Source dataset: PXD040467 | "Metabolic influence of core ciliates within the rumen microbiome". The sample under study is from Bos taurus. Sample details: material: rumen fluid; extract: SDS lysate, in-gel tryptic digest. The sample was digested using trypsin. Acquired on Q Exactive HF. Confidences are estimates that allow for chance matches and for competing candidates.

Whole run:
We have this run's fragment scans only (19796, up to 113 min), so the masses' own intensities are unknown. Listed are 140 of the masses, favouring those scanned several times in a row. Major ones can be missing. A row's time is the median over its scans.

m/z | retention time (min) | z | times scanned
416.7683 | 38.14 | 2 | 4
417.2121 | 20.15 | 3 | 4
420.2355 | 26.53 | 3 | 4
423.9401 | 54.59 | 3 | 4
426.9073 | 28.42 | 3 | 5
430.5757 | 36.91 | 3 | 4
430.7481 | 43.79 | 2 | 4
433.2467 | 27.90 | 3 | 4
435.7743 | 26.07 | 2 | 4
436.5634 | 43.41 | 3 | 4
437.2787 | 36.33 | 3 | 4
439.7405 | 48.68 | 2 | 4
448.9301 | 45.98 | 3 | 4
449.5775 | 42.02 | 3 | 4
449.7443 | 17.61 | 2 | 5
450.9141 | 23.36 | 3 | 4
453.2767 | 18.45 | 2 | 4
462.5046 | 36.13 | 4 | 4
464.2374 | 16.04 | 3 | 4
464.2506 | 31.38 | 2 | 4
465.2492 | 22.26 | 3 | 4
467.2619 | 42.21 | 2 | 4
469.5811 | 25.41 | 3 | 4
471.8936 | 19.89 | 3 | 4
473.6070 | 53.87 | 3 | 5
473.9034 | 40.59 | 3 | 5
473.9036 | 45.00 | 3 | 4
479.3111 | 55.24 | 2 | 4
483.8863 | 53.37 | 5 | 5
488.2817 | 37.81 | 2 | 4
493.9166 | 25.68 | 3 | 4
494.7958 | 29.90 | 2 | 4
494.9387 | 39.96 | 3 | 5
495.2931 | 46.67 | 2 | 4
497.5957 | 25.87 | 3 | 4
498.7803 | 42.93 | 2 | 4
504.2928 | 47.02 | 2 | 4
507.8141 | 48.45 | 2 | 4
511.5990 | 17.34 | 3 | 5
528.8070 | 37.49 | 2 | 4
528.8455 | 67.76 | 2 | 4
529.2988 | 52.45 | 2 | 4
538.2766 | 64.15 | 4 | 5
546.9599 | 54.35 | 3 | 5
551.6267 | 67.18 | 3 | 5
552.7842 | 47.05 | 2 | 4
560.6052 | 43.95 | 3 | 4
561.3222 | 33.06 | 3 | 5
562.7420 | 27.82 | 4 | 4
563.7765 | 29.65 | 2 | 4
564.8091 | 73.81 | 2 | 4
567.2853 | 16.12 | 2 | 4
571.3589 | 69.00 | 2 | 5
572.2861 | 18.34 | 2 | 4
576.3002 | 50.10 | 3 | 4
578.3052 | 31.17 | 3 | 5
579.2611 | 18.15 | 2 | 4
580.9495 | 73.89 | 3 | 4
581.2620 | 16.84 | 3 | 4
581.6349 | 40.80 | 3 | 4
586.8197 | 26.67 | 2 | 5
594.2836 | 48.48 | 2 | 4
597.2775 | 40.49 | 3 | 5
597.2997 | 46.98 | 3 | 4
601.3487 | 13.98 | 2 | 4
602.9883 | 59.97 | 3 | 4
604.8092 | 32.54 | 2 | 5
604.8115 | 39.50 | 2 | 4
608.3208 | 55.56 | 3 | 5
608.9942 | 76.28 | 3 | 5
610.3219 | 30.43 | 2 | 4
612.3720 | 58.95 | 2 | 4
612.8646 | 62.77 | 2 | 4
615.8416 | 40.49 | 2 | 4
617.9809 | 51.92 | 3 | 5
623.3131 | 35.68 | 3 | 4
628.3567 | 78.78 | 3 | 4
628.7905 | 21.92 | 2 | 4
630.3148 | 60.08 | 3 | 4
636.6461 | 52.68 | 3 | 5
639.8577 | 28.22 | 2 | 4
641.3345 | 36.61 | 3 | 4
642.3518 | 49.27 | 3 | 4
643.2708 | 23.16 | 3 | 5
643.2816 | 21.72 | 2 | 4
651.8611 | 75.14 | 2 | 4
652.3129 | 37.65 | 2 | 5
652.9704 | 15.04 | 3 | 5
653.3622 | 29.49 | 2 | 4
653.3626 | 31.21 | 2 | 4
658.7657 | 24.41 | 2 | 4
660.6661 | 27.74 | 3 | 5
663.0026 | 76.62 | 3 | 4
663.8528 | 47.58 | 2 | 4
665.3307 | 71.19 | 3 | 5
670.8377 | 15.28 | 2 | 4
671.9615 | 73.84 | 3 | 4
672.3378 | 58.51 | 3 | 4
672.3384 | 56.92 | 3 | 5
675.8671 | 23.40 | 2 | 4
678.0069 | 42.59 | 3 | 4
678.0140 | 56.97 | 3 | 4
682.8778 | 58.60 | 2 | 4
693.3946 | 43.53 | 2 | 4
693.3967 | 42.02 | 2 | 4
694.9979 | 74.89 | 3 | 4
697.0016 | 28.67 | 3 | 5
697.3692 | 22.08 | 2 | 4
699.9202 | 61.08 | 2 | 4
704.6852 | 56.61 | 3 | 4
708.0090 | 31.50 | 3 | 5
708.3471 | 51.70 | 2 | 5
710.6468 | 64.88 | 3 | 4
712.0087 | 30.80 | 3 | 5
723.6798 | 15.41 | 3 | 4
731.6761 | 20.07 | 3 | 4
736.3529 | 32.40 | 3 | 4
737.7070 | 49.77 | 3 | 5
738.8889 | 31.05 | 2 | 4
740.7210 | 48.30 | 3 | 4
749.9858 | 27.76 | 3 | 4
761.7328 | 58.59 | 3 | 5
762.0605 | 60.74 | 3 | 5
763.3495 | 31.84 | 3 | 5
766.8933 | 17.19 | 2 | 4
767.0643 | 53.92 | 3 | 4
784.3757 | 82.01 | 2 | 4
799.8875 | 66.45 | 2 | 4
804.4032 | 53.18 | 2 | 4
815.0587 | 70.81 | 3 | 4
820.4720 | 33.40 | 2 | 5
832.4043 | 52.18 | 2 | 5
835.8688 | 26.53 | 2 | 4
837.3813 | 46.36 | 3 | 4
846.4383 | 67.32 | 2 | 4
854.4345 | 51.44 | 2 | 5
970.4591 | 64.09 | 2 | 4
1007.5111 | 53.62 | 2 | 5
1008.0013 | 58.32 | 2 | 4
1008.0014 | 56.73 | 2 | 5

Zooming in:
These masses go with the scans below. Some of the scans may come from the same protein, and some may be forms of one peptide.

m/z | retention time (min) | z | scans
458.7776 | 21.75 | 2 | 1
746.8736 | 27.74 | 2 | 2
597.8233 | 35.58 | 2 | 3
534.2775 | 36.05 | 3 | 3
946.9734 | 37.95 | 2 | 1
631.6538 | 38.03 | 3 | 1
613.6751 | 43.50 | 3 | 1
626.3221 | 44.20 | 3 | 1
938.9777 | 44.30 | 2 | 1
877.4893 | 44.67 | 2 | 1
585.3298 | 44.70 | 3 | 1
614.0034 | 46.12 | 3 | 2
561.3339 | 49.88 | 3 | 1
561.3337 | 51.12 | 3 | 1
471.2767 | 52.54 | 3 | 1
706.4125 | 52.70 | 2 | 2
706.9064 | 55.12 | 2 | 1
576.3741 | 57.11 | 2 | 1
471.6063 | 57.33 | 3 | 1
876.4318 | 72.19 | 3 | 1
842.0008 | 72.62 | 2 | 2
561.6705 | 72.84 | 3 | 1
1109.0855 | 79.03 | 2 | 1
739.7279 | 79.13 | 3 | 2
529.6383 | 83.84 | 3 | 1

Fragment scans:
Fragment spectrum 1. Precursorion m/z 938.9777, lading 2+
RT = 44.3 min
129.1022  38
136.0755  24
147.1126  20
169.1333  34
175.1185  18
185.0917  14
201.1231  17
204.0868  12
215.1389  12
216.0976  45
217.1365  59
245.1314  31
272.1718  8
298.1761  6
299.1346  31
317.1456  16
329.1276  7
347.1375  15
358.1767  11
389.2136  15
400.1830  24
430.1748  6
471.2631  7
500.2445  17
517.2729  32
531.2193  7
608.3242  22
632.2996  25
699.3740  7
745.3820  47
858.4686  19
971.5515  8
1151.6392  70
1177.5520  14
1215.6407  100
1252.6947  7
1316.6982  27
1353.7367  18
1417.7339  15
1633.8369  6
Matched peaks: y1 at 147.11 | y4 at 389.21 | y5 at 517.27 | y6 at 632.30 | y7 at 745.38 | y8 at 858.47 | y9 at 971.55 | y11 at 1215.64 | y11++ at 608.32 | y12 at 1316.70 | y13 at 1417.73 | b2 at 245.13 | y1-H2O at 129.10 | y2-NH3 at 201.12 | y5-NH3 at 500.24 | y11-CH4SO at 1151.64 | y12-CH4SO at 1252.69 | y13-CH4SO at 1353.74 | a2 at 217.14 | int SQ at 216.10 | int SQT-H2O at 299.13 | int SQT at 317.15 | int MSQ-H2O at 329.13 | int MSQ at 347.14 | int PM(+15.99)L at 358.18 | int PM(+15.99)LI at 471.26 | int PM(+15.99)LILD at 699.37
Candidates: {"IMSQTTPM(+15.99)LILDQGNAK": "near certain, 99%"}
From: BPI fold-containing family B member 1 (BPIFB1, Q8SPF8)

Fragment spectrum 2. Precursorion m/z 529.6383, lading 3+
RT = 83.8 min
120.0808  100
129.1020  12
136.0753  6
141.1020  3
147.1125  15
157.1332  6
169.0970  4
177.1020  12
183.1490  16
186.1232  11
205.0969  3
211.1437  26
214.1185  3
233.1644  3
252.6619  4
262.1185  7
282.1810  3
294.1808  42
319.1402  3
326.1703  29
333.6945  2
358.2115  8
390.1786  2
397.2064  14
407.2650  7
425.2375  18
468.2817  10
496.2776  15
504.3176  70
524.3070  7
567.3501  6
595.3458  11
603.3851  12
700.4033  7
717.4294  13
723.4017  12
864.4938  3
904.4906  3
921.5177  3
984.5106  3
Matched peaks: y1 at 147.11 | y2 at 294.18 | y3 at 407.27 | y4 at 504.32 | y4++ at 252.66 | y5 at 603.39 | y6 at 717.43 | y7 at 864.49 | y8 at 921.52 | b2 at 169.10 | b3 at 282.18 | b4 at 397.21 | b5 at 496.28 | b6 at 595.35 | b8 at 723.40 | b10 at 984.51 | y1-H2O at 129.10 | y6-NH3 at 700.40 | y8-NH3 at 904.49 | a2 at 141.10 | a5 at 468.28 | a6 at 567.35 | int GF-CO at 177.10 | int PL-CO at 183.15 | int NV-CO at 186.12 | int GF at 205.10 | int PL at 211.14 | int NV at 214.12 | int FN at 262.12 | int GFN at 319.14 | int PLD at 326.17 | int PLF at 358.21 | int AGFN at 390.18 | int PLDV at 425.24 | int PLDVV at 524.31 | imm. F at 120.08
Candidates: {"APLDVVAGFNVPLFK": "near certain, 99%"}
From: BPI fold-containing family B member 1 (BPIFB1, Q8SPF8)

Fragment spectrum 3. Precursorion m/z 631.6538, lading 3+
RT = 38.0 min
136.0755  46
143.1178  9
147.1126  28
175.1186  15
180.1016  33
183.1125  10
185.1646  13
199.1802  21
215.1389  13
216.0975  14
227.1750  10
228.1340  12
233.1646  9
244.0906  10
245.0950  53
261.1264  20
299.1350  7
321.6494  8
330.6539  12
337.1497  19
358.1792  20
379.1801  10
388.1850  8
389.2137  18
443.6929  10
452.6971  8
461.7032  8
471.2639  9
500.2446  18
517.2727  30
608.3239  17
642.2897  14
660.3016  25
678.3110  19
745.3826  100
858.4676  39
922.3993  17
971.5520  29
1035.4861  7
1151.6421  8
Against scan 1, this peptide measures about 16.00 Da heavier. Recurring here: scan 1's y1, y4, y5, y7, y8, y9 and y11++. Moved by the same mass: that scan's b2 to 261.13.
Matched peaks: y1 at 147.11 | y4 at 389.21 | y5 at 517.27 | y7 at 745.38 | y8 at 858.47 | y9 at 971.55 | y11++ at 608.32 | b2 at 261.13 | b6 at 678.31 | b8 at 922.40 | b9 at 1035.49 | y5-NH3 at 500.24 | y11-CH4SO at 1151.64 | b6-H2O at 660.30 | int LI-CO at 199.18 | int SQ at 216.10 | int LI at 227.18 | int DQ at 244.09 | int PM(+15.99) at 245.10 | int PM(+15.99)L at 358.18 | int PM(+15.99)LI at 471.26
Candidates: {"IM(+15.99)SQTTPM(+15.99)LILDQGNAK": "near certain, 99%"}
From: BPI fold-containing family B member 1 (BPIFB1, Q8SPF8)

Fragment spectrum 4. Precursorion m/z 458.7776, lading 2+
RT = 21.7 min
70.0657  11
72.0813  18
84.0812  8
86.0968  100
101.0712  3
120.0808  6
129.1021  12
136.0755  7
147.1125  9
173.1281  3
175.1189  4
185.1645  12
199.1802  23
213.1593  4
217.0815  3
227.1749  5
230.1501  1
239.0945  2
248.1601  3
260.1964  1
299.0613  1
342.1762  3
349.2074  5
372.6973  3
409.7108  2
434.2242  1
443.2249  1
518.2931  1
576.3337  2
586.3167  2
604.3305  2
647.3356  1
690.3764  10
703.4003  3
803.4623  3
Matched peaks: y1 at 147.11 | y2 at 248.16 | y3 at 349.21 | y5 at 576.33 | y6 at 690.38 | y7 at 803.46 | b2 at 227.17 | y1-H2O at 129.10 | y2-H2O at 230.15 | a2 at 199.18 | int LNN at 342.18 | int NNIT at 443.22 | imm. K-NH3 at 84.08 | imm. L/I at 86.10
Candidates: {"LLNNITTK": "near certain, 99%"}
From: BPI fold-containing family B member 1 (BPIFB1, Q8SPF8)

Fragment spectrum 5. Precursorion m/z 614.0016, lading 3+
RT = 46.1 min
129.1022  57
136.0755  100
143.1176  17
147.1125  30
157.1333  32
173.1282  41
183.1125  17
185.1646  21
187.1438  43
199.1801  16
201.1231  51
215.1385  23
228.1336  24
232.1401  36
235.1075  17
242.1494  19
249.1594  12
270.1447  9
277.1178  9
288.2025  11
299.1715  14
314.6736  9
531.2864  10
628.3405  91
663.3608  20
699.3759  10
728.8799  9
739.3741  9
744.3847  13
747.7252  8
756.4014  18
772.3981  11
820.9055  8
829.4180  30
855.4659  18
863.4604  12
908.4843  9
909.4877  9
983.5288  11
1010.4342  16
Matched peaks: y2 at 232.14 | y5 at 531.29 | y6 at 628.34 | y6++ at 314.67 | y7 at 756.40 | y8 at 855.47 | y9 at 983.53 | b2 at 201.12 | b8 at 744.38 | y7-NH3 at 739.37 | b2-H2O at 183.11 | b3-H2O at 270.14 | a2 at 173.13 | int IGQ at 299.17
Candidates: {"VTSASIGQLQVQPLAN(+0.98)GR": "very likely, 90%"}
From: BPI fold-containing family B member 1 (BPIFB1, Q8SPF8)

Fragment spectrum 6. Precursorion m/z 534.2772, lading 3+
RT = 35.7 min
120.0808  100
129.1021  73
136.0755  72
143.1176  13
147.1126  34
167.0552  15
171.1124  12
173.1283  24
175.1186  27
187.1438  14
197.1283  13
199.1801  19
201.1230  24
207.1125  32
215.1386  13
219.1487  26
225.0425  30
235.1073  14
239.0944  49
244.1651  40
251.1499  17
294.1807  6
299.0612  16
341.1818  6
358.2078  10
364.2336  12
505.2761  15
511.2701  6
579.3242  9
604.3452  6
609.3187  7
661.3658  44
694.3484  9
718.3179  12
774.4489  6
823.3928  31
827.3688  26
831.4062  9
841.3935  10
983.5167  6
Matched peaks: y1 at 147.11 | y2 at 244.17 | y3 at 358.21 | y4 at 505.28 | y5 at 604.35 | y6 at 661.37 | y7 at 774.45 | b2 at 251.15 | b3 at 364.23 | b4 at 511.27 | b7 at 827.37 | y1-H2O at 129.10 | y3-NH3 at 341.18 | imm. F at 120.08
Candidates: {"IHLM(+15.99)NSDIGVFNPK": "near certain, 99%"}
From: BPI fold-containing family B member 1 (BPIFB1, Q8SPF8)

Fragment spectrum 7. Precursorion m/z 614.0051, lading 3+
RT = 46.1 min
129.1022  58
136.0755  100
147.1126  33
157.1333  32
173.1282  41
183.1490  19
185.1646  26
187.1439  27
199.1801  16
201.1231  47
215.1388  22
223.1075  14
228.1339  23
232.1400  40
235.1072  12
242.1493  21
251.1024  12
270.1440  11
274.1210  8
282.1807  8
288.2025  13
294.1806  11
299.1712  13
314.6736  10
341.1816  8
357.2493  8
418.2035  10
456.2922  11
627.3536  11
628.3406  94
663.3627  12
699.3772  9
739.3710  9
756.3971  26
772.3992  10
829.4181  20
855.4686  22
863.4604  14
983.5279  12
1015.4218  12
The same precursor as scan 5 and at about the same time. Shared peaks include scan 5's b2, y2, y6, y6++, y7, y8 and y9.
Matched peaks: y2 at 232.14 | y4 at 418.20 | y6 at 628.34 | y6++ at 314.67 | y7 at 756.40 | y8 at 855.47 | y9 at 983.53 | b2 at 201.12 | y7-NH3 at 739.37 | b3-H2O at 270.14 | b4-H2O at 341.18 | a2 at 173.13 | int PLA at 282.18 | int IGQ at 299.17
Candidates: {"VTSASIGQLQVQPLAN(+0.98)GR": "very likely, 90%"}
From: BPI fold-containing family B member 1 (BPIFB1, Q8SPF8)

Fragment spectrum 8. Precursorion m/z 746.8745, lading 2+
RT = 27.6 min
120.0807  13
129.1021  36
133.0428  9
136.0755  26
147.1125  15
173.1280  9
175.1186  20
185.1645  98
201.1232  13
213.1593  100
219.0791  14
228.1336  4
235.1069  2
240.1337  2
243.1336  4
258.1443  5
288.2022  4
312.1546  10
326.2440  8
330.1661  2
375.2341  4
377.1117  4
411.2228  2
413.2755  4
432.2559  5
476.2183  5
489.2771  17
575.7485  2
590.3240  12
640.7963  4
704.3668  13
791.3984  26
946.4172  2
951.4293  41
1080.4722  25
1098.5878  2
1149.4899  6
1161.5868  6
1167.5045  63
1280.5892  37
Matched peaks: y1 at 175.12 | y2 at 288.20 | y3 at 375.23 | y4 at 432.26 | y5 at 489.28 | y6 at 590.32 | y7 at 704.37 | y8 at 791.40 | y9 at 951.43 | y9++ at 476.22 | y10 at 1080.47 | y11 at 1167.50 | y12 at 1280.59 | y12++ at 640.80 | b2 at 213.16 | b3 at 326.24 | b4 at 413.28 | y11-H2O at 1149.49 | a2 at 185.16 | int LS-CO at 173.13 | int LS at 201.12 | int GSL-H2O at 240.13 | int GSL at 258.14 | int LSE-H2O at 312.15 | int LSE at 330.17 | int SEC(+57.02) at 377.11 | imm. C(cam) at 133.04
Candidates: {"LVLSEC(+57.02)SNTGGSLR": "near certain, 99%"}
From: BPI fold-containing family B member 1 (BPIFB1, Q8SPF8)

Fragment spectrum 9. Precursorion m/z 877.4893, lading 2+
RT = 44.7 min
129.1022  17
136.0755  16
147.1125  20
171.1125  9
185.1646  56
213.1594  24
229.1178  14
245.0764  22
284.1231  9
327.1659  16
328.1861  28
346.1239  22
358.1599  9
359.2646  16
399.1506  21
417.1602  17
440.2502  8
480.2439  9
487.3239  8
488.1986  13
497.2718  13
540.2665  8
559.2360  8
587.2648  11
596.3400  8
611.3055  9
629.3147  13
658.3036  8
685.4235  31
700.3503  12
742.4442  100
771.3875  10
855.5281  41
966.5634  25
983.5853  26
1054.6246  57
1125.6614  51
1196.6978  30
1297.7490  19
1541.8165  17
Matched peaks: y1 at 147.11 | y3 at 359.26 | y4 at 487.32 | y6 at 685.42 | y7 at 742.44 | y8 at 855.53 | y9 at 983.59 | y10 at 1054.62 | y11 at 1125.66 | y12 at 1196.70 | y13 at 1297.75 | y15 at 1541.82 | b2 at 213.16 | b3 at 328.19 | b6 at 629.31 | b7 at 700.35 | b8 at 771.39 | y1-H2O at 129.10 | y9-NH3 at 966.56 | b5-H2O at 540.27 | b6-H2O at 611.31 | a2 at 185.16 | int LG at 171.11 | int ID at 229.12 | int DE at 245.08 | int PTQ at 327.17 | int DET at 346.12 | int IDE at 358.16 | int DETA at 417.16 | int PTQI at 440.25
Candidates: {"VIDETAAAQLGPTQIVK": "near certain, 99%"}
From: BPI fold-containing family B member 1 (BPIFB1, Q8SPF8)

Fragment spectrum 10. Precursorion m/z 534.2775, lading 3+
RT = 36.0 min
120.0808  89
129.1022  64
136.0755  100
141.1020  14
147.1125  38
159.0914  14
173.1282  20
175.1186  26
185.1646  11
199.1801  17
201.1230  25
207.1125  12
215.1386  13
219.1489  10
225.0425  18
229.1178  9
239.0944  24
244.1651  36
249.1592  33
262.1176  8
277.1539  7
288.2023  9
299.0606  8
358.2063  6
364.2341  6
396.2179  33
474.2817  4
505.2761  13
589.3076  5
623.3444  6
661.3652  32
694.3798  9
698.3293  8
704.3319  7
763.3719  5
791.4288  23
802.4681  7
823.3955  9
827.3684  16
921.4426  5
The same precursor as scan 6 and at about the same time. The peaks in common include that scan's b3, b7, y1, y2, y3, y4 and y6.
Matched peaks: y1 at 147.11 | y2 at 244.17 | y3 at 358.21 | y4 at 505.28 | y6 at 661.37 | b3 at 364.23 | b7 at 827.37 | y1-H2O at 129.10 | b7-CH4SO at 763.37 | imm. F at 120.08
Candidates: {"IHLM(+15.99)NSDIGVFNPK": "near certain, 99%"}
From: BPI fold-containing family B member 1 (BPIFB1, Q8SPF8)

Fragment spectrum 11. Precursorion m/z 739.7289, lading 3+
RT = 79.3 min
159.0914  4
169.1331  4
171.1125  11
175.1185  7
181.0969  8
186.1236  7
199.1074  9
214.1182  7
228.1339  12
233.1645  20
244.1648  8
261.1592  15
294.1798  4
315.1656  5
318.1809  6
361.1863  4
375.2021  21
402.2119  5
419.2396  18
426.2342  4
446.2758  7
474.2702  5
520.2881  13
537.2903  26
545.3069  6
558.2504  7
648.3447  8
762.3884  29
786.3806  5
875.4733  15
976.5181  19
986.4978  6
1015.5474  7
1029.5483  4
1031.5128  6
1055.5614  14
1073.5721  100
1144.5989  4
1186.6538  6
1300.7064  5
Matched peaks: y1 at 175.12 | y3 at 419.24 | y4 at 520.29 | y5 at 648.34 | y6 at 762.39 | y7 at 875.47 | y8 at 976.52 | y9 at 1073.57 | y9++ at 537.29 | y10 at 1186.65 | y11 at 1300.71 | b2 at 261.16 | b3 at 375.20 | b4 at 474.27 | b5 at 545.31 | b10 at 1031.51 | b11 at 1144.60 | y3-NH3 at 402.21 | y9-H2O at 1055.56 | b8-H2O at 786.38 | a2 at 233.16 | a4 at 446.28 | int VA at 171.11 | int PT-H2O at 181.10 | int NV-CO at 186.12 | int PT at 199.11 | int NV at 214.12 | int LN at 228.13 | int SLN at 315.17 | int FNV at 361.19 | int NLPT at 426.23
Candidates: {"LFNVAGDSLNLPTLNQTPFR": "near certain, 99%"}
From: BPI fold-containing family B member 1 (BPIFB1, Q8SPF8)

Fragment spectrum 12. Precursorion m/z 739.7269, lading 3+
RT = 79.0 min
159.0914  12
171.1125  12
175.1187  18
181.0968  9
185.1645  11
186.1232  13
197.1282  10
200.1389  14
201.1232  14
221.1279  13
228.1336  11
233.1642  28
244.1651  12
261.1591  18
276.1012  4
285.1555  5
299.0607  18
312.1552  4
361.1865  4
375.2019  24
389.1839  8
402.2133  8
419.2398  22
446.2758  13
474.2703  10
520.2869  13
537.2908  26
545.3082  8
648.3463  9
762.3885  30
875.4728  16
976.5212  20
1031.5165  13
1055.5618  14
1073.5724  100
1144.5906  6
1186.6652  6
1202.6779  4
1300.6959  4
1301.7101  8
Same precursor as scan 11 and at about the same time. The peaks in common include scan 11's y5, y6, y7, y8, y9, y9++, y10 and y11.
Matched peaks: y1 at 175.12 | y3 at 419.24 | y4 at 520.29 | y5 at 648.35 | y6 at 762.39 | y7 at 875.47 | y8 at 976.52 | y9 at 1073.57 | y9++ at 537.29 | y10 at 1186.67 | y11 at 1300.70 | b2 at 261.16 | b3 at 375.20 | b4 at 474.27 | b5 at 545.31 | b10 at 1031.52 | b11 at 1144.59 | y3-NH3 at 402.21 | y9-H2O at 1055.56 | a2 at 233.16 | a4 at 446.28 | int VA at 171.11 | int LN-CO at 200.14 | int SL at 201.12 | int LN at 228.13 | int NVA at 285.16 | int FNV at 361.19
Candidates: {"LFNVAGDSLNLPTLNQTPFR": "near certain, 99%"}
From: BPI fold-containing family B member 1 (BPIFB1, Q8SPF8)

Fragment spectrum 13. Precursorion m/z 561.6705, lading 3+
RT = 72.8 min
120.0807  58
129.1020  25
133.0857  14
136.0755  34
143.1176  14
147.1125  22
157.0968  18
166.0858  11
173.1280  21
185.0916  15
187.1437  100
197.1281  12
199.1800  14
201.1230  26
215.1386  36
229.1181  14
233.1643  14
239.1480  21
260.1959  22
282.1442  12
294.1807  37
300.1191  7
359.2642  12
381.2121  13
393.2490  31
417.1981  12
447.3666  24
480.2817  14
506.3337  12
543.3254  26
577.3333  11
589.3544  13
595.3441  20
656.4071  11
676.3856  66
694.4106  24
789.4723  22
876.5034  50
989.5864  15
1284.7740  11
Matched peaks: y1 at 147.11 | y2 at 260.20 | y3 at 359.26 | y5 at 589.35 | y6 at 676.39 | y7 at 789.47 | y8 at 876.50 | y9 at 989.59 | y12 at 1284.77 | b2 at 215.14 | b6 at 595.34 | b7 at 694.41 | y1-H2O at 129.10 | b2-H2O at 197.13 | b4-H2O at 381.21 | b6-H2O at 577.33 | a2 at 187.14 | int SP-CO at 157.10 | int LS-CO at 173.13 | int SP at 185.09 | int LS at 201.12 | int EV at 229.12 | int SPP at 282.14 | int PPV at 294.18 | int PPVV at 393.25 | int STEV at 417.20 | int PPVVL at 506.33
Candidates: {"TLSPPVVLSLSTEVIK": "near certain, 99%"}
From: BPI fold-containing family B member 1 (BPIFB1, Q8SPF8)

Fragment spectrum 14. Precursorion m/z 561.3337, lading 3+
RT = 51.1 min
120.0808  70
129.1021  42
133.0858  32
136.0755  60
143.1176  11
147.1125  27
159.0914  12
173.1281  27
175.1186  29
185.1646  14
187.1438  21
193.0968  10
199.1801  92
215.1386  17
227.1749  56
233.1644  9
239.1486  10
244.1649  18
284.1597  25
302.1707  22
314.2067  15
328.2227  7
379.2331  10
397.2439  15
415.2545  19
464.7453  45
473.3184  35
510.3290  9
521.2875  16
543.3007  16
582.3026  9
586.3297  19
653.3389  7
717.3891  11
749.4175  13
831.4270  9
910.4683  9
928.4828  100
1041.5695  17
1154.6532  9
Matched peaks: y1 at 175.12 | y4 at 473.32 | y6 at 717.39 | y7 at 831.43 | y8 at 928.48 | y8++ at 464.75 | y9 at 1041.57 | y9++ at 521.29 | y10 at 1154.65 | b2 at 227.17 | b3 at 328.22 | b4 at 415.25 | y8-H2O at 910.47 | b4-H2O at 397.24 | b5-H2O at 510.33 | a2 at 199.18 | int LT-CO at 187.14 | int LT at 215.14 | int LTS-H2O at 284.16 | int LTS at 302.17 | int SIL at 314.21
Candidates: {"ILTSILLPNEN(+0.98)GKLR": "near certain, 98%"}
From: BPI fold-containing family B member 1 (BPIFB1, Q8SPF8)

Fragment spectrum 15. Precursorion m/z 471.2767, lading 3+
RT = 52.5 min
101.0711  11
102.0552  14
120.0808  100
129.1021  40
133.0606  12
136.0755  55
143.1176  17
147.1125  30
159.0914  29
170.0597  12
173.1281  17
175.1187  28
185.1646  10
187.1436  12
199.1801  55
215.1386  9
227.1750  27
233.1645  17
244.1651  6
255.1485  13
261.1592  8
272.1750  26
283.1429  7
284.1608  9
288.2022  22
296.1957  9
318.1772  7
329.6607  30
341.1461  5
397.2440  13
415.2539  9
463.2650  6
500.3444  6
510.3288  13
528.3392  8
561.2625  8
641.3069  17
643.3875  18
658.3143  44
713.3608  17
Against scan 14, this peptide measures about 270.17 Da lighter. Shared peaks include scan 14's b2 and b4. Moved by the same mass, divided by the ion's charge: scan 14's y7 to 561.26 (y5 here), y8 to 658.31 (y6 here), y8++ to 329.66 (y6++ here).
Matched peaks: y1 at 147.11 | y3 at 318.18 | y5 at 561.26 | y6 at 658.31 | y6++ at 329.66 | b2 at 227.18 | b4 at 415.25 | b5 at 528.34 | y1-H2O at 129.10 | b4-H2O at 397.24 | b5-H2O at 510.33 | a2 at 199.18 | a5 at 500.34 | int PNE at 341.15 | imm. E at 102.06
Candidates: {"ILTSILLPNENGK": "near certain, 99%"}
From: BPI fold-containing family B member 1 (BPIFB1, Q8SPF8)

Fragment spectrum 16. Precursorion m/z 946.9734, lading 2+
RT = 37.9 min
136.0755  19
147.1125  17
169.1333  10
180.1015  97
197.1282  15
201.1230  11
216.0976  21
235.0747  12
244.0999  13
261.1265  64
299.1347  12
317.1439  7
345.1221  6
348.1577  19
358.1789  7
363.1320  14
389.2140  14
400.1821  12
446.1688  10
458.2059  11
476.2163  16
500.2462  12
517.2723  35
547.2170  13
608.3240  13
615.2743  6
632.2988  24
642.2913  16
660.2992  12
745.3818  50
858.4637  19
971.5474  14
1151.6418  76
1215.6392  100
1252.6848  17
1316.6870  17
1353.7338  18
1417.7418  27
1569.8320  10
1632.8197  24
Same neutral mass as scan 3, at another charge and at about the same time. The peaks in common include scan 3's b2, y1, y4, y5, y7, y8, y9 and y11++.
Matched peaks: y1 at 147.11 | y4 at 389.21 | y5 at 517.27 | y6 at 632.30 | y7 at 745.38 | y8 at 858.46 | y9 at 971.55 | y11 at 1215.64 | y11++ at 608.32 | y12 at 1316.69 | y13 at 1417.74 | y15 at 1632.82 | b2 at 261.13 | b3 at 348.16 | b4 at 476.22 | y2-NH3 at 201.12 | y5-NH3 at 500.25 | y6-NH3 at 615.27 | y11-CH4SO at 1151.64 | y12-CH4SO at 1252.68 | y13-CH4SO at 1353.73 | b2-CH4SO at 197.13 | b4-H2O at 458.21 | b6-H2O at 660.30 | int SQ at 216.10 | int M(+15.99)S at 235.07 | int SQT-H2O at 299.13 | int SQT at 317.14 | int M(+15.99)SQ-H2O at 345.12 | int PM(+15.99)L at 358.18 | int M(+15.99)SQ at 363.13
Candidates: {"IM(+15.99)SQTTPM(+15.99)LILDQGNAK": "near certain, 99%"}
From: BPI fold-containing family B member 1 (BPIFB1, Q8SPF8)

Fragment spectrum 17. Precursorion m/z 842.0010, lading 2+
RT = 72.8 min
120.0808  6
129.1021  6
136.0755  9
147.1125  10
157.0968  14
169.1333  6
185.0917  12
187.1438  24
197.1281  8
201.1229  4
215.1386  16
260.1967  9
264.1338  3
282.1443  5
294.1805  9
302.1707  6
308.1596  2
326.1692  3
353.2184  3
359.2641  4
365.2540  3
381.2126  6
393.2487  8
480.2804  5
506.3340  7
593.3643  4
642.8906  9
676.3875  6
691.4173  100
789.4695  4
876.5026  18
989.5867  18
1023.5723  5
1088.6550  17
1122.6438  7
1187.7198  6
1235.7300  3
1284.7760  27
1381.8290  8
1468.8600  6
Same neutral mass as scan 13, in a different charge state and at about the same time. The peaks in common include that scan's y1, y2, y3, y6, y7, y8, y9 and y12.
Matched peaks: y1 at 147.11 | y2 at 260.20 | y3 at 359.26 | y6 at 676.39 | y7 at 789.47 | y8 at 876.50 | y9 at 989.59 | y10 at 1088.66 | y11 at 1187.72 | y12 at 1284.78 | y12++ at 642.89 | y13 at 1381.83 | y13++ at 691.42 | y14 at 1468.86 | b2 at 215.14 | b3 at 302.17 | y1-H2O at 129.10 | b2-H2O at 197.13 | b4-H2O at 381.21 | a2 at 187.14 | int SP-CO at 157.10 | int SP at 185.09 | int LS at 201.12 | int SPP-H2O at 264.13 | int SPP at 282.14 | int PPV at 294.18 | int PPVV at 393.25 | int PPVVL at 506.33 | int PPVVLS at 593.36
Candidates: {"TLSPPVVLSLSTEVIK": "near certain, 99%"}
From: BPI fold-containing family B member 1 (BPIFB1, Q8SPF8)

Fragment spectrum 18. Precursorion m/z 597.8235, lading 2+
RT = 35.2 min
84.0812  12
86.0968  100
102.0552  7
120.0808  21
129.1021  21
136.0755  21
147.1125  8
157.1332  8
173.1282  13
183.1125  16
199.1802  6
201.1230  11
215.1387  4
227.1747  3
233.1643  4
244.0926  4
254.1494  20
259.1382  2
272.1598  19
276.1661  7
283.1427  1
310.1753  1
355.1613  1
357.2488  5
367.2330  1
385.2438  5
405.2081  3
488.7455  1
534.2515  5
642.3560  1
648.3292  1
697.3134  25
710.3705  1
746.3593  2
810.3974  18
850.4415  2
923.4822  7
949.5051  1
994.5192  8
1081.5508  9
Matched peaks: no ion series assigned
Candidates: unidentified

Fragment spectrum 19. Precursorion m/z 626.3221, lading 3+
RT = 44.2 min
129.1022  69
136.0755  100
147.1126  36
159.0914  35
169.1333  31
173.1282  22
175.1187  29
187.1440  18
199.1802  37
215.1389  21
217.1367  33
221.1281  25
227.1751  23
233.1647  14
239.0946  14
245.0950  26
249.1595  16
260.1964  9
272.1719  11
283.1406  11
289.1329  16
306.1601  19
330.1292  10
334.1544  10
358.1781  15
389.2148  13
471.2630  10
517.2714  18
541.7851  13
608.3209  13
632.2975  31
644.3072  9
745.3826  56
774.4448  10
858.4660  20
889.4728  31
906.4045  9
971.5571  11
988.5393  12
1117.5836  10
Same neutral mass as scan 1, in a different charge state and at about the same time. The peaks in common include scan 1's y1, y4, y5, y6, y7, y8, y9 and y11++.
Matched peaks: y1 at 147.11 | y4 at 389.21 | y5 at 517.27 | y6 at 632.30 | y7 at 745.38 | y8 at 858.47 | y9 at 971.56 | y11++ at 608.32 | b8 at 906.40 | y1-H2O at 129.10 | b6-H2O at 644.31 | a2 at 217.14 | int PM(+15.99)L at 358.18 | int PM(+15.99)LI at 471.26
Candidates: {"IMSQTTPM(+15.99)LILDQGNAK": "near certain, 99%"}
From: BPI fold-containing family B member 1 (BPIFB1, Q8SPF8)

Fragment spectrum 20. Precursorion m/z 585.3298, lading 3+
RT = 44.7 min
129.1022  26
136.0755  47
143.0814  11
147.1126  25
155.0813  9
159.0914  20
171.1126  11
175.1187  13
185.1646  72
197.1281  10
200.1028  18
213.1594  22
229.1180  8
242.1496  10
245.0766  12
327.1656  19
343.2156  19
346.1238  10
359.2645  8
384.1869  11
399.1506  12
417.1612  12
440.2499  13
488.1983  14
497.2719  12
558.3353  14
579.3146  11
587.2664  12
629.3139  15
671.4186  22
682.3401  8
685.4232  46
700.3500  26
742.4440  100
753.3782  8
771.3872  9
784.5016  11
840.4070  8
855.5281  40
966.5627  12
Same neutral mass as scan 9, at another charge and at about the same time. Recurring here: scan 9's b6, b7, b8, y1, y3, y6, y7 and y8.
Matched peaks: y1 at 147.11 | y3 at 359.26 | y6 at 685.42 | y6++ at 343.22 | y7 at 742.44 | y8 at 855.53 | b2 at 213.16 | b6 at 629.31 | b7 at 700.35 | b8 at 771.39 | y1-H2O at 129.10 | y9-NH3 at 966.56 | b7-H2O at 682.34 | b8-H2O at 753.38 | a2 at 185.16 | int AA at 143.08 | int GP at 155.08 | int LG at 171.11 | int AQ at 200.10 | int ID at 229.12 | int QL at 242.15 | int DE at 245.08 | int PTQ at 327.17 | int DET at 346.12 | int GPTQ at 384.19 | int DETA at 417.16 | int PTQI at 440.25
Candidates: {"VIDETAAAQLGPTQIVK": "near certain, 99%"}
From: BPI fold-containing family B member 1 (BPIFB1, Q8SPF8)

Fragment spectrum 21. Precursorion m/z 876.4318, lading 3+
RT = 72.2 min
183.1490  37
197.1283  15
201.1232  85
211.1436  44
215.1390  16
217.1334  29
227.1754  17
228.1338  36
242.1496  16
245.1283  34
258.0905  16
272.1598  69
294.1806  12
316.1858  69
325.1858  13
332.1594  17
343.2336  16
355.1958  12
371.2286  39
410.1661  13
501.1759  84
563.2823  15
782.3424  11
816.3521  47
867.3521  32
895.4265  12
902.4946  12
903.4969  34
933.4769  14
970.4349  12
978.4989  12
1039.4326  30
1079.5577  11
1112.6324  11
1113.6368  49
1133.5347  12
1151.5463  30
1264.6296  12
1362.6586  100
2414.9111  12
Matched peaks: y7 at 867.35 | y9 at 1039.43 | y12 at 1362.66 | b7 at 782.34 | b8 at 895.43 | b10 at 1151.55 | b11 at 1264.63 | y3-NH3 at 332.16 | b10-H2O at 1133.53
Candidates: {"NHDVTNTLQQLPLLTAMEEESSR picked at isotope +1": "very likely, 90%"}
From: BPI fold-containing family B member 1 (BPIFB1, Q8SPF8)

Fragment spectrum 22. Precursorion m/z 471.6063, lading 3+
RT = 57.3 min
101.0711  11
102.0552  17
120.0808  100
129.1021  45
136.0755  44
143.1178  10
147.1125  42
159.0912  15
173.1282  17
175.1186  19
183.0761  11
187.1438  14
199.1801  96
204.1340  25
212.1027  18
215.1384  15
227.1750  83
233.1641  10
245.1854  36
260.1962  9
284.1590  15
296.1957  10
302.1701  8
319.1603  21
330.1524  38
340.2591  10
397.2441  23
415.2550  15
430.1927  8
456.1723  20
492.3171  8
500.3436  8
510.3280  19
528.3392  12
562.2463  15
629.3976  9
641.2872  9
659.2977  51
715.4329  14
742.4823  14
Relative to scan 15, this peptide measures about 0.99 Da heavier. Shared peaks include scan 15's b2, b4, b5 and y1. Moved by the same mass, divided by the ion's charge: scan 15's y3 to 319.16, y5 to 562.25, y6 to 659.30, y6++ to 330.15.
Matched peaks: y1 at 147.11 | y2 at 204.13 | y3 at 319.16 | y5 at 562.25 | y6 at 659.30 | y6++ at 330.15 | b2 at 227.18 | b4 at 415.26 | b5 at 528.34 | y1-H2O at 129.10 | y4-H2O at 430.19 | y6-H2O at 641.29 | b4-H2O at 397.24 | b5-H2O at 510.33 | a2 at 199.18 | a5 at 500.34 | int LT-CO at 187.14 | int PN at 212.10 | int LT at 215.14 | int LTS-H2O at 284.16 | int LTS at 302.17 | int ILL at 340.26 | int PNEN(+0.98) at 456.17 | imm. E at 102.06
Candidates: {"ILTSILLPNEN(+0.98)GK": "near certain, 98%"}
From: BPI fold-containing family B member 1 (BPIFB1, Q8SPF8)

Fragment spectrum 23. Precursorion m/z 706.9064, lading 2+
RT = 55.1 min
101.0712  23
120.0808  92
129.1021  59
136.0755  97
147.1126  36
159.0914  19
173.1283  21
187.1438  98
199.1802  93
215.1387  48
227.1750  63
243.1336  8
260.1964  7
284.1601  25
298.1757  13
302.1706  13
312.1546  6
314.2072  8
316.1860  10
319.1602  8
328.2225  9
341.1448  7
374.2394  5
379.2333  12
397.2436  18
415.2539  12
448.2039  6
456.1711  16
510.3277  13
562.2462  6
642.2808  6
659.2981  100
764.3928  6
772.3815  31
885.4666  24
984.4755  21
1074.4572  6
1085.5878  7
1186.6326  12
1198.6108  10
Same neutral mass as scan 22, at another charge, but 2 min earlier. The peaks in common include that scan's b2, b4, y1, y3, y5 and y6.
Matched peaks: y1 at 147.11 | y3 at 319.16 | y4 at 448.20 | y5 at 562.25 | y6 at 659.30 | y7 at 772.38 | y8 at 885.47 | y10 at 1085.59 | y11 at 1186.63 | b2 at 227.18 | b3 at 328.22 | b4 at 415.25 | y1-H2O at 129.10 | b4-H2O at 397.24 | b5-H2O at 510.33 | a2 at 199.18 | int LT-CO at 187.14 | int LT at 215.14 | int LTS-H2O at 284.16 | int LTS at 302.17 | int SIL at 314.21 | int PNE at 341.14 | int PNEN(+0.98) at 456.17
Candidates: {"ILTSILLPNEN(+0.98)GK": "very likely, 90%"}
From: BPI fold-containing family B member 1 (BPIFB1, Q8SPF8)

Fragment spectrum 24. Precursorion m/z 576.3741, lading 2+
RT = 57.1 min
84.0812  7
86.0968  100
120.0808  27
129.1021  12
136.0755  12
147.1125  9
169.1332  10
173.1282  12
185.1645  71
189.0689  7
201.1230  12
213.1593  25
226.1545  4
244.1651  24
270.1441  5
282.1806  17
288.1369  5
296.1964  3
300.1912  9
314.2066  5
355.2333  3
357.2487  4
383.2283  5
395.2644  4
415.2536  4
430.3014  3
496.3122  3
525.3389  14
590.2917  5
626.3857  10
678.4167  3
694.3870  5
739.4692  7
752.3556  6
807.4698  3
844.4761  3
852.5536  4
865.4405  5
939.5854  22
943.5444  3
Matched peaks: y1 at 147.11 | y2 at 244.17 | y3 at 357.25 | y5 at 525.34 | y6 at 626.39 | y7 at 739.47 | y8 at 852.55 | y9 at 939.59 | b2 at 213.16 | b3 at 300.19 | y1-H2O at 129.10 | y2-H2O at 226.15 | b3-H2O at 282.18 | b4-H2O at 395.26 | a2 at 185.16 | int IS-CO at 173.13 | int IS at 201.12 | int TPA at 270.14 | int ISL-H2O at 296.20 | int ISL at 314.21 | int LTPA at 383.23 | int SLLT at 415.25 | imm. K-NH3 at 84.08 | imm. L/I at 86.10
Candidates: {"VISLLTPALPK": "near certain, 99%"}
From: a variant or close relative of BPI fold-containing family B member 1 (BPIFB1, Q8SPF8)

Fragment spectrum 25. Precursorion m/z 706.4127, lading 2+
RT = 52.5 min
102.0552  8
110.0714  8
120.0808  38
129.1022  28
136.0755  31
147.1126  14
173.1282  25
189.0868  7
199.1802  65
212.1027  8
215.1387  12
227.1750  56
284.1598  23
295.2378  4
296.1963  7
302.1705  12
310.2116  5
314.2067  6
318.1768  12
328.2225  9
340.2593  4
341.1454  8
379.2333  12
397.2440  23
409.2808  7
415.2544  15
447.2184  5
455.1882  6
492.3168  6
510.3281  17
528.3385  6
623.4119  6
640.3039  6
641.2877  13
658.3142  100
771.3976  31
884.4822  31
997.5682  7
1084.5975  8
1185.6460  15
The same neutral mass as scan 15, at another charge and at about the same time. Recurring here: that scan's b2, b4, b5, y1, y3 and y6.
Matched peaks: y1 at 147.11 | y3 at 318.18 | y4 at 447.22 | y6 at 658.31 | y7 at 771.40 | y8 at 884.48 | y9 at 997.57 | y10 at 1084.60 | y11 at 1185.65 | b2 at 227.18 | b3 at 328.22 | b4 at 415.25 | b5 at 528.34 | y1-H2O at 129.10 | y6-H2O at 640.30 | y6-NH3 at 641.29 | b3-H2O at 310.21 | b4-H2O at 397.24 | b5-H2O at 510.33 | b6-H2O at 623.41 | a2 at 199.18 | int TS at 189.09 | int PN at 212.10 | int LT at 215.14 | int LTS-H2O at 284.16 | int SIL-H2O at 296.20 | int LTS at 302.17 | int SIL at 314.21 | int ILL at 340.26 | int PNE at 341.15 | int PNEN at 455.19 | imm. E at 102.06
Candidates: {"ILTSILLPNENGK": "near certain, 99%"}
From: BPI fold-containing family B member 1 (BPIFB1, Q8SPF8)

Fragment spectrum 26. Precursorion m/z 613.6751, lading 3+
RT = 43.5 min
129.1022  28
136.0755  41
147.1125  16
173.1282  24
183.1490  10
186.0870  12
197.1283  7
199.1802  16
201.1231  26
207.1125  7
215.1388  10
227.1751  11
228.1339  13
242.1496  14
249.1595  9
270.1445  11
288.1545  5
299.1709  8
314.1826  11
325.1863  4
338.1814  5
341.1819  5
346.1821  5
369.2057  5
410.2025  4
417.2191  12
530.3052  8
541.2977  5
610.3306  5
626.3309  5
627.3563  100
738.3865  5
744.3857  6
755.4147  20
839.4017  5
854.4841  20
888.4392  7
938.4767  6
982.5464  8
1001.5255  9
Against scan 5, this peptide measures about 0.98 Da lighter. The peaks in common include scan 5's b2 and b8. Shifted by that mass, divided by the ion's charge: that scan's y5 to 530.31, y6 to 627.36, y6++ to 314.18, y7 to 755.41, y8 to 854.48.
Matched peaks: y3 at 346.18 | y4 at 417.22 | y5 at 530.31 | y6 at 627.36 | y6++ at 314.18 | y7 at 755.41 | y8 at 854.48 | y9 at 982.55 | b2 at 201.12 | b3 at 288.15 | b8 at 744.39 | y6-NH3 at 610.33 | y7-NH3 at 738.39 | b3-H2O at 270.14 | b4-H2O at 341.18 | b6-H2O at 541.30 | a2 at 173.13 | int GQ at 186.09 | int QV at 228.13 | int QL at 242.15 | int IGQ at 299.17 | int VQP at 325.19
Candidates: {"VTSASIGQLQVQPLANGR": "near certain, 99%"}
From: BPI fold-containing family B member 1 (BPIFB1, Q8SPF8)

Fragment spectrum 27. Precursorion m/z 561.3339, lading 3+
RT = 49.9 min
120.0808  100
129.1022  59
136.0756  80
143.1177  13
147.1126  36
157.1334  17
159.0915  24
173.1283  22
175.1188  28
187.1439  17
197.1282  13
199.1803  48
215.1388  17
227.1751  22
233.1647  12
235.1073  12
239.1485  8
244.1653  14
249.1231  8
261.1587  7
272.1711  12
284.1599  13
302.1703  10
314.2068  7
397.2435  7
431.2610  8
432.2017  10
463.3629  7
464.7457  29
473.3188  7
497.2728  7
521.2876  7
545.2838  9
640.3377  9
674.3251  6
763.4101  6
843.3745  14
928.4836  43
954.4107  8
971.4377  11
Same precursor as scan 14. The peaks in common include that scan's b2, y1, y4, y8, y8++ and y9++.
Matched peaks: y1 at 175.12 | y4 at 473.32 | y8 at 928.48 | y8++ at 464.75 | y9++ at 521.29 | b2 at 227.18 | b4-H2O at 397.24 | a2 at 199.18 | int LTS-H2O at 284.16 | int LTS at 302.17 | int SIL at 314.21
Candidates: {"ILTSILLPNEN(+0.98)GKLR": "likely, 70%", "ILTSILLPN(+0.98)ENGKLR": "long shot, 15%", "something else": "long shot, 15%"}
From: BPI fold-containing family B member 1 (BPIFB1, Q8SPF8)

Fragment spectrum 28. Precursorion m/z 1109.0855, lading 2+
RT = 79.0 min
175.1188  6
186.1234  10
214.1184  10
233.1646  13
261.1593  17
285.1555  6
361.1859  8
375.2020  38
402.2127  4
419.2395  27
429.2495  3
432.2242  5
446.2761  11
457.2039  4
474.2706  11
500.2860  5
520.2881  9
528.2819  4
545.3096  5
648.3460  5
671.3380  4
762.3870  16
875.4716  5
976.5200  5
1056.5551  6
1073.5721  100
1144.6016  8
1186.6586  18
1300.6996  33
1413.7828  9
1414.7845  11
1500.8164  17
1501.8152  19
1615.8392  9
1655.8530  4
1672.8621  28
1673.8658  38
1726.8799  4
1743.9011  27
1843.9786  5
Same neutral mass as scan 12, at another charge and at about the same time. The peaks in common include that scan's y4, y5, y6, y7, y8, y9, y10 and y11.
Matched peaks: y1 at 175.12 | y3 at 419.24 | y4 at 520.29 | y5 at 648.35 | y6 at 762.39 | y7 at 875.47 | y8 at 976.52 | y9 at 1073.57 | y10 at 1186.66 | y11 at 1300.70 | y12 at 1413.78 | y13 at 1500.82 | y14 at 1615.84 | y15 at 1672.86 | y16 at 1743.90 | b2 at 261.16 | b3 at 375.20 | b4 at 474.27 | b5 at 545.31 | b11 at 1144.60 | y3-NH3 at 402.21 | y9-NH3 at 1056.56 | y16-NH3 at 1726.88 | b5-NH3 at 528.28 | a2 at 233.16 | a4 at 446.28 | int NV-CO at 186.12 | int NV at 214.12 | int NVA at 285.16 | int FNV at 361.19 | int FNVA at 432.22 | y12 isotope at 1414.78 | y13 isotope at 1501.82 | y15 isotope at 1673.87
Candidates: {"LFNVAGDSLNLPTLNQTPFR": "near certain, 99%"}
From: BPI fold-containing family B member 1 (BPIFB1, Q8SPF8)

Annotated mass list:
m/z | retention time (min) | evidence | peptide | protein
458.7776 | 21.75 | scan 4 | LLNNITTK | BPIFB1
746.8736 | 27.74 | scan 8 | LVLSEC(+57.02)SNTGGSLR | BPIFB1
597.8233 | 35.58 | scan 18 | unknown | -
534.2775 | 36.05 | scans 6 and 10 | IHLM(+15.99)NSDIGVFNPK | BPIFB1
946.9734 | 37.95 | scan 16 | IM(+15.99)SQTTPM(+15.99)LILDQGNAK | BPIFB1
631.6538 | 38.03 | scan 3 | IM(+15.99)SQTTPM(+15.99)LILDQGNAK | BPIFB1
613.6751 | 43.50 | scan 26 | VTSASIGQLQVQPLANGR | BPIFB1
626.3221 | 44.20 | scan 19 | IMSQTTPM(+15.99)LILDQGNAK | BPIFB1
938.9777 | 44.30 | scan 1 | IMSQTTPM(+15.99)LILDQGNAK | BPIFB1
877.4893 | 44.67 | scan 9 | VIDETAAAQLGPTQIVK | BPIFB1
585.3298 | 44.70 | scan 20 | VIDETAAAQLGPTQIVK | BPIFB1
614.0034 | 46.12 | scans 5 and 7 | VTSASIGQLQVQPLAN(+0.98)GR | BPIFB1
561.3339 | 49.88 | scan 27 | ILTSILLPNEN(+0.98)GKLR (site uncertain) | BPIFB1
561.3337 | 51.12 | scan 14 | ILTSILLPNEN(+0.98)GKLR | BPIFB1
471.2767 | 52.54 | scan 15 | ILTSILLPNENGK | BPIFB1
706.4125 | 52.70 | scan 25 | ILTSILLPNENGK | BPIFB1
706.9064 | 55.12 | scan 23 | ILTSILLPNEN(+0.98)GK | BPIFB1
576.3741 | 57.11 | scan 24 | VISLLTPALPK | a variant or close relative of BPIFB1
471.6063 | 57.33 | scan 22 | ILTSILLPNEN(+0.98)GK | BPIFB1
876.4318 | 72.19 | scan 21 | NHDVTNTLQQLPLLTAMEEESSR picked at isotope +1 | BPIFB1
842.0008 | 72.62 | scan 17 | TLSPPVVLSLSTEVIK | BPIFB1
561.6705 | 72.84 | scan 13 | TLSPPVVLSLSTEVIK | BPIFB1
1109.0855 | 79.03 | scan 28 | LFNVAGDSLNLPTLNQTPFR | BPIFB1
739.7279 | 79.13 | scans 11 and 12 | LFNVAGDSLNLPTLNQTPFR | BPIFB1
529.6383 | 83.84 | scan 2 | APLDVVAGFNVPLFK | BPIFB1

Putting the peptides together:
- Scans 1, 2, 3, 4, 5, 6, 7, 8, 9, 10, 11, 12, 13, 14, 15, 16, 17, 19, 20, 21, 22, 23, 24, 25, 26, 27 and 28: 13 peptides of BPI fold-containing family B member 1 (BPIFB1, Q8SPF8) or of its close relatives.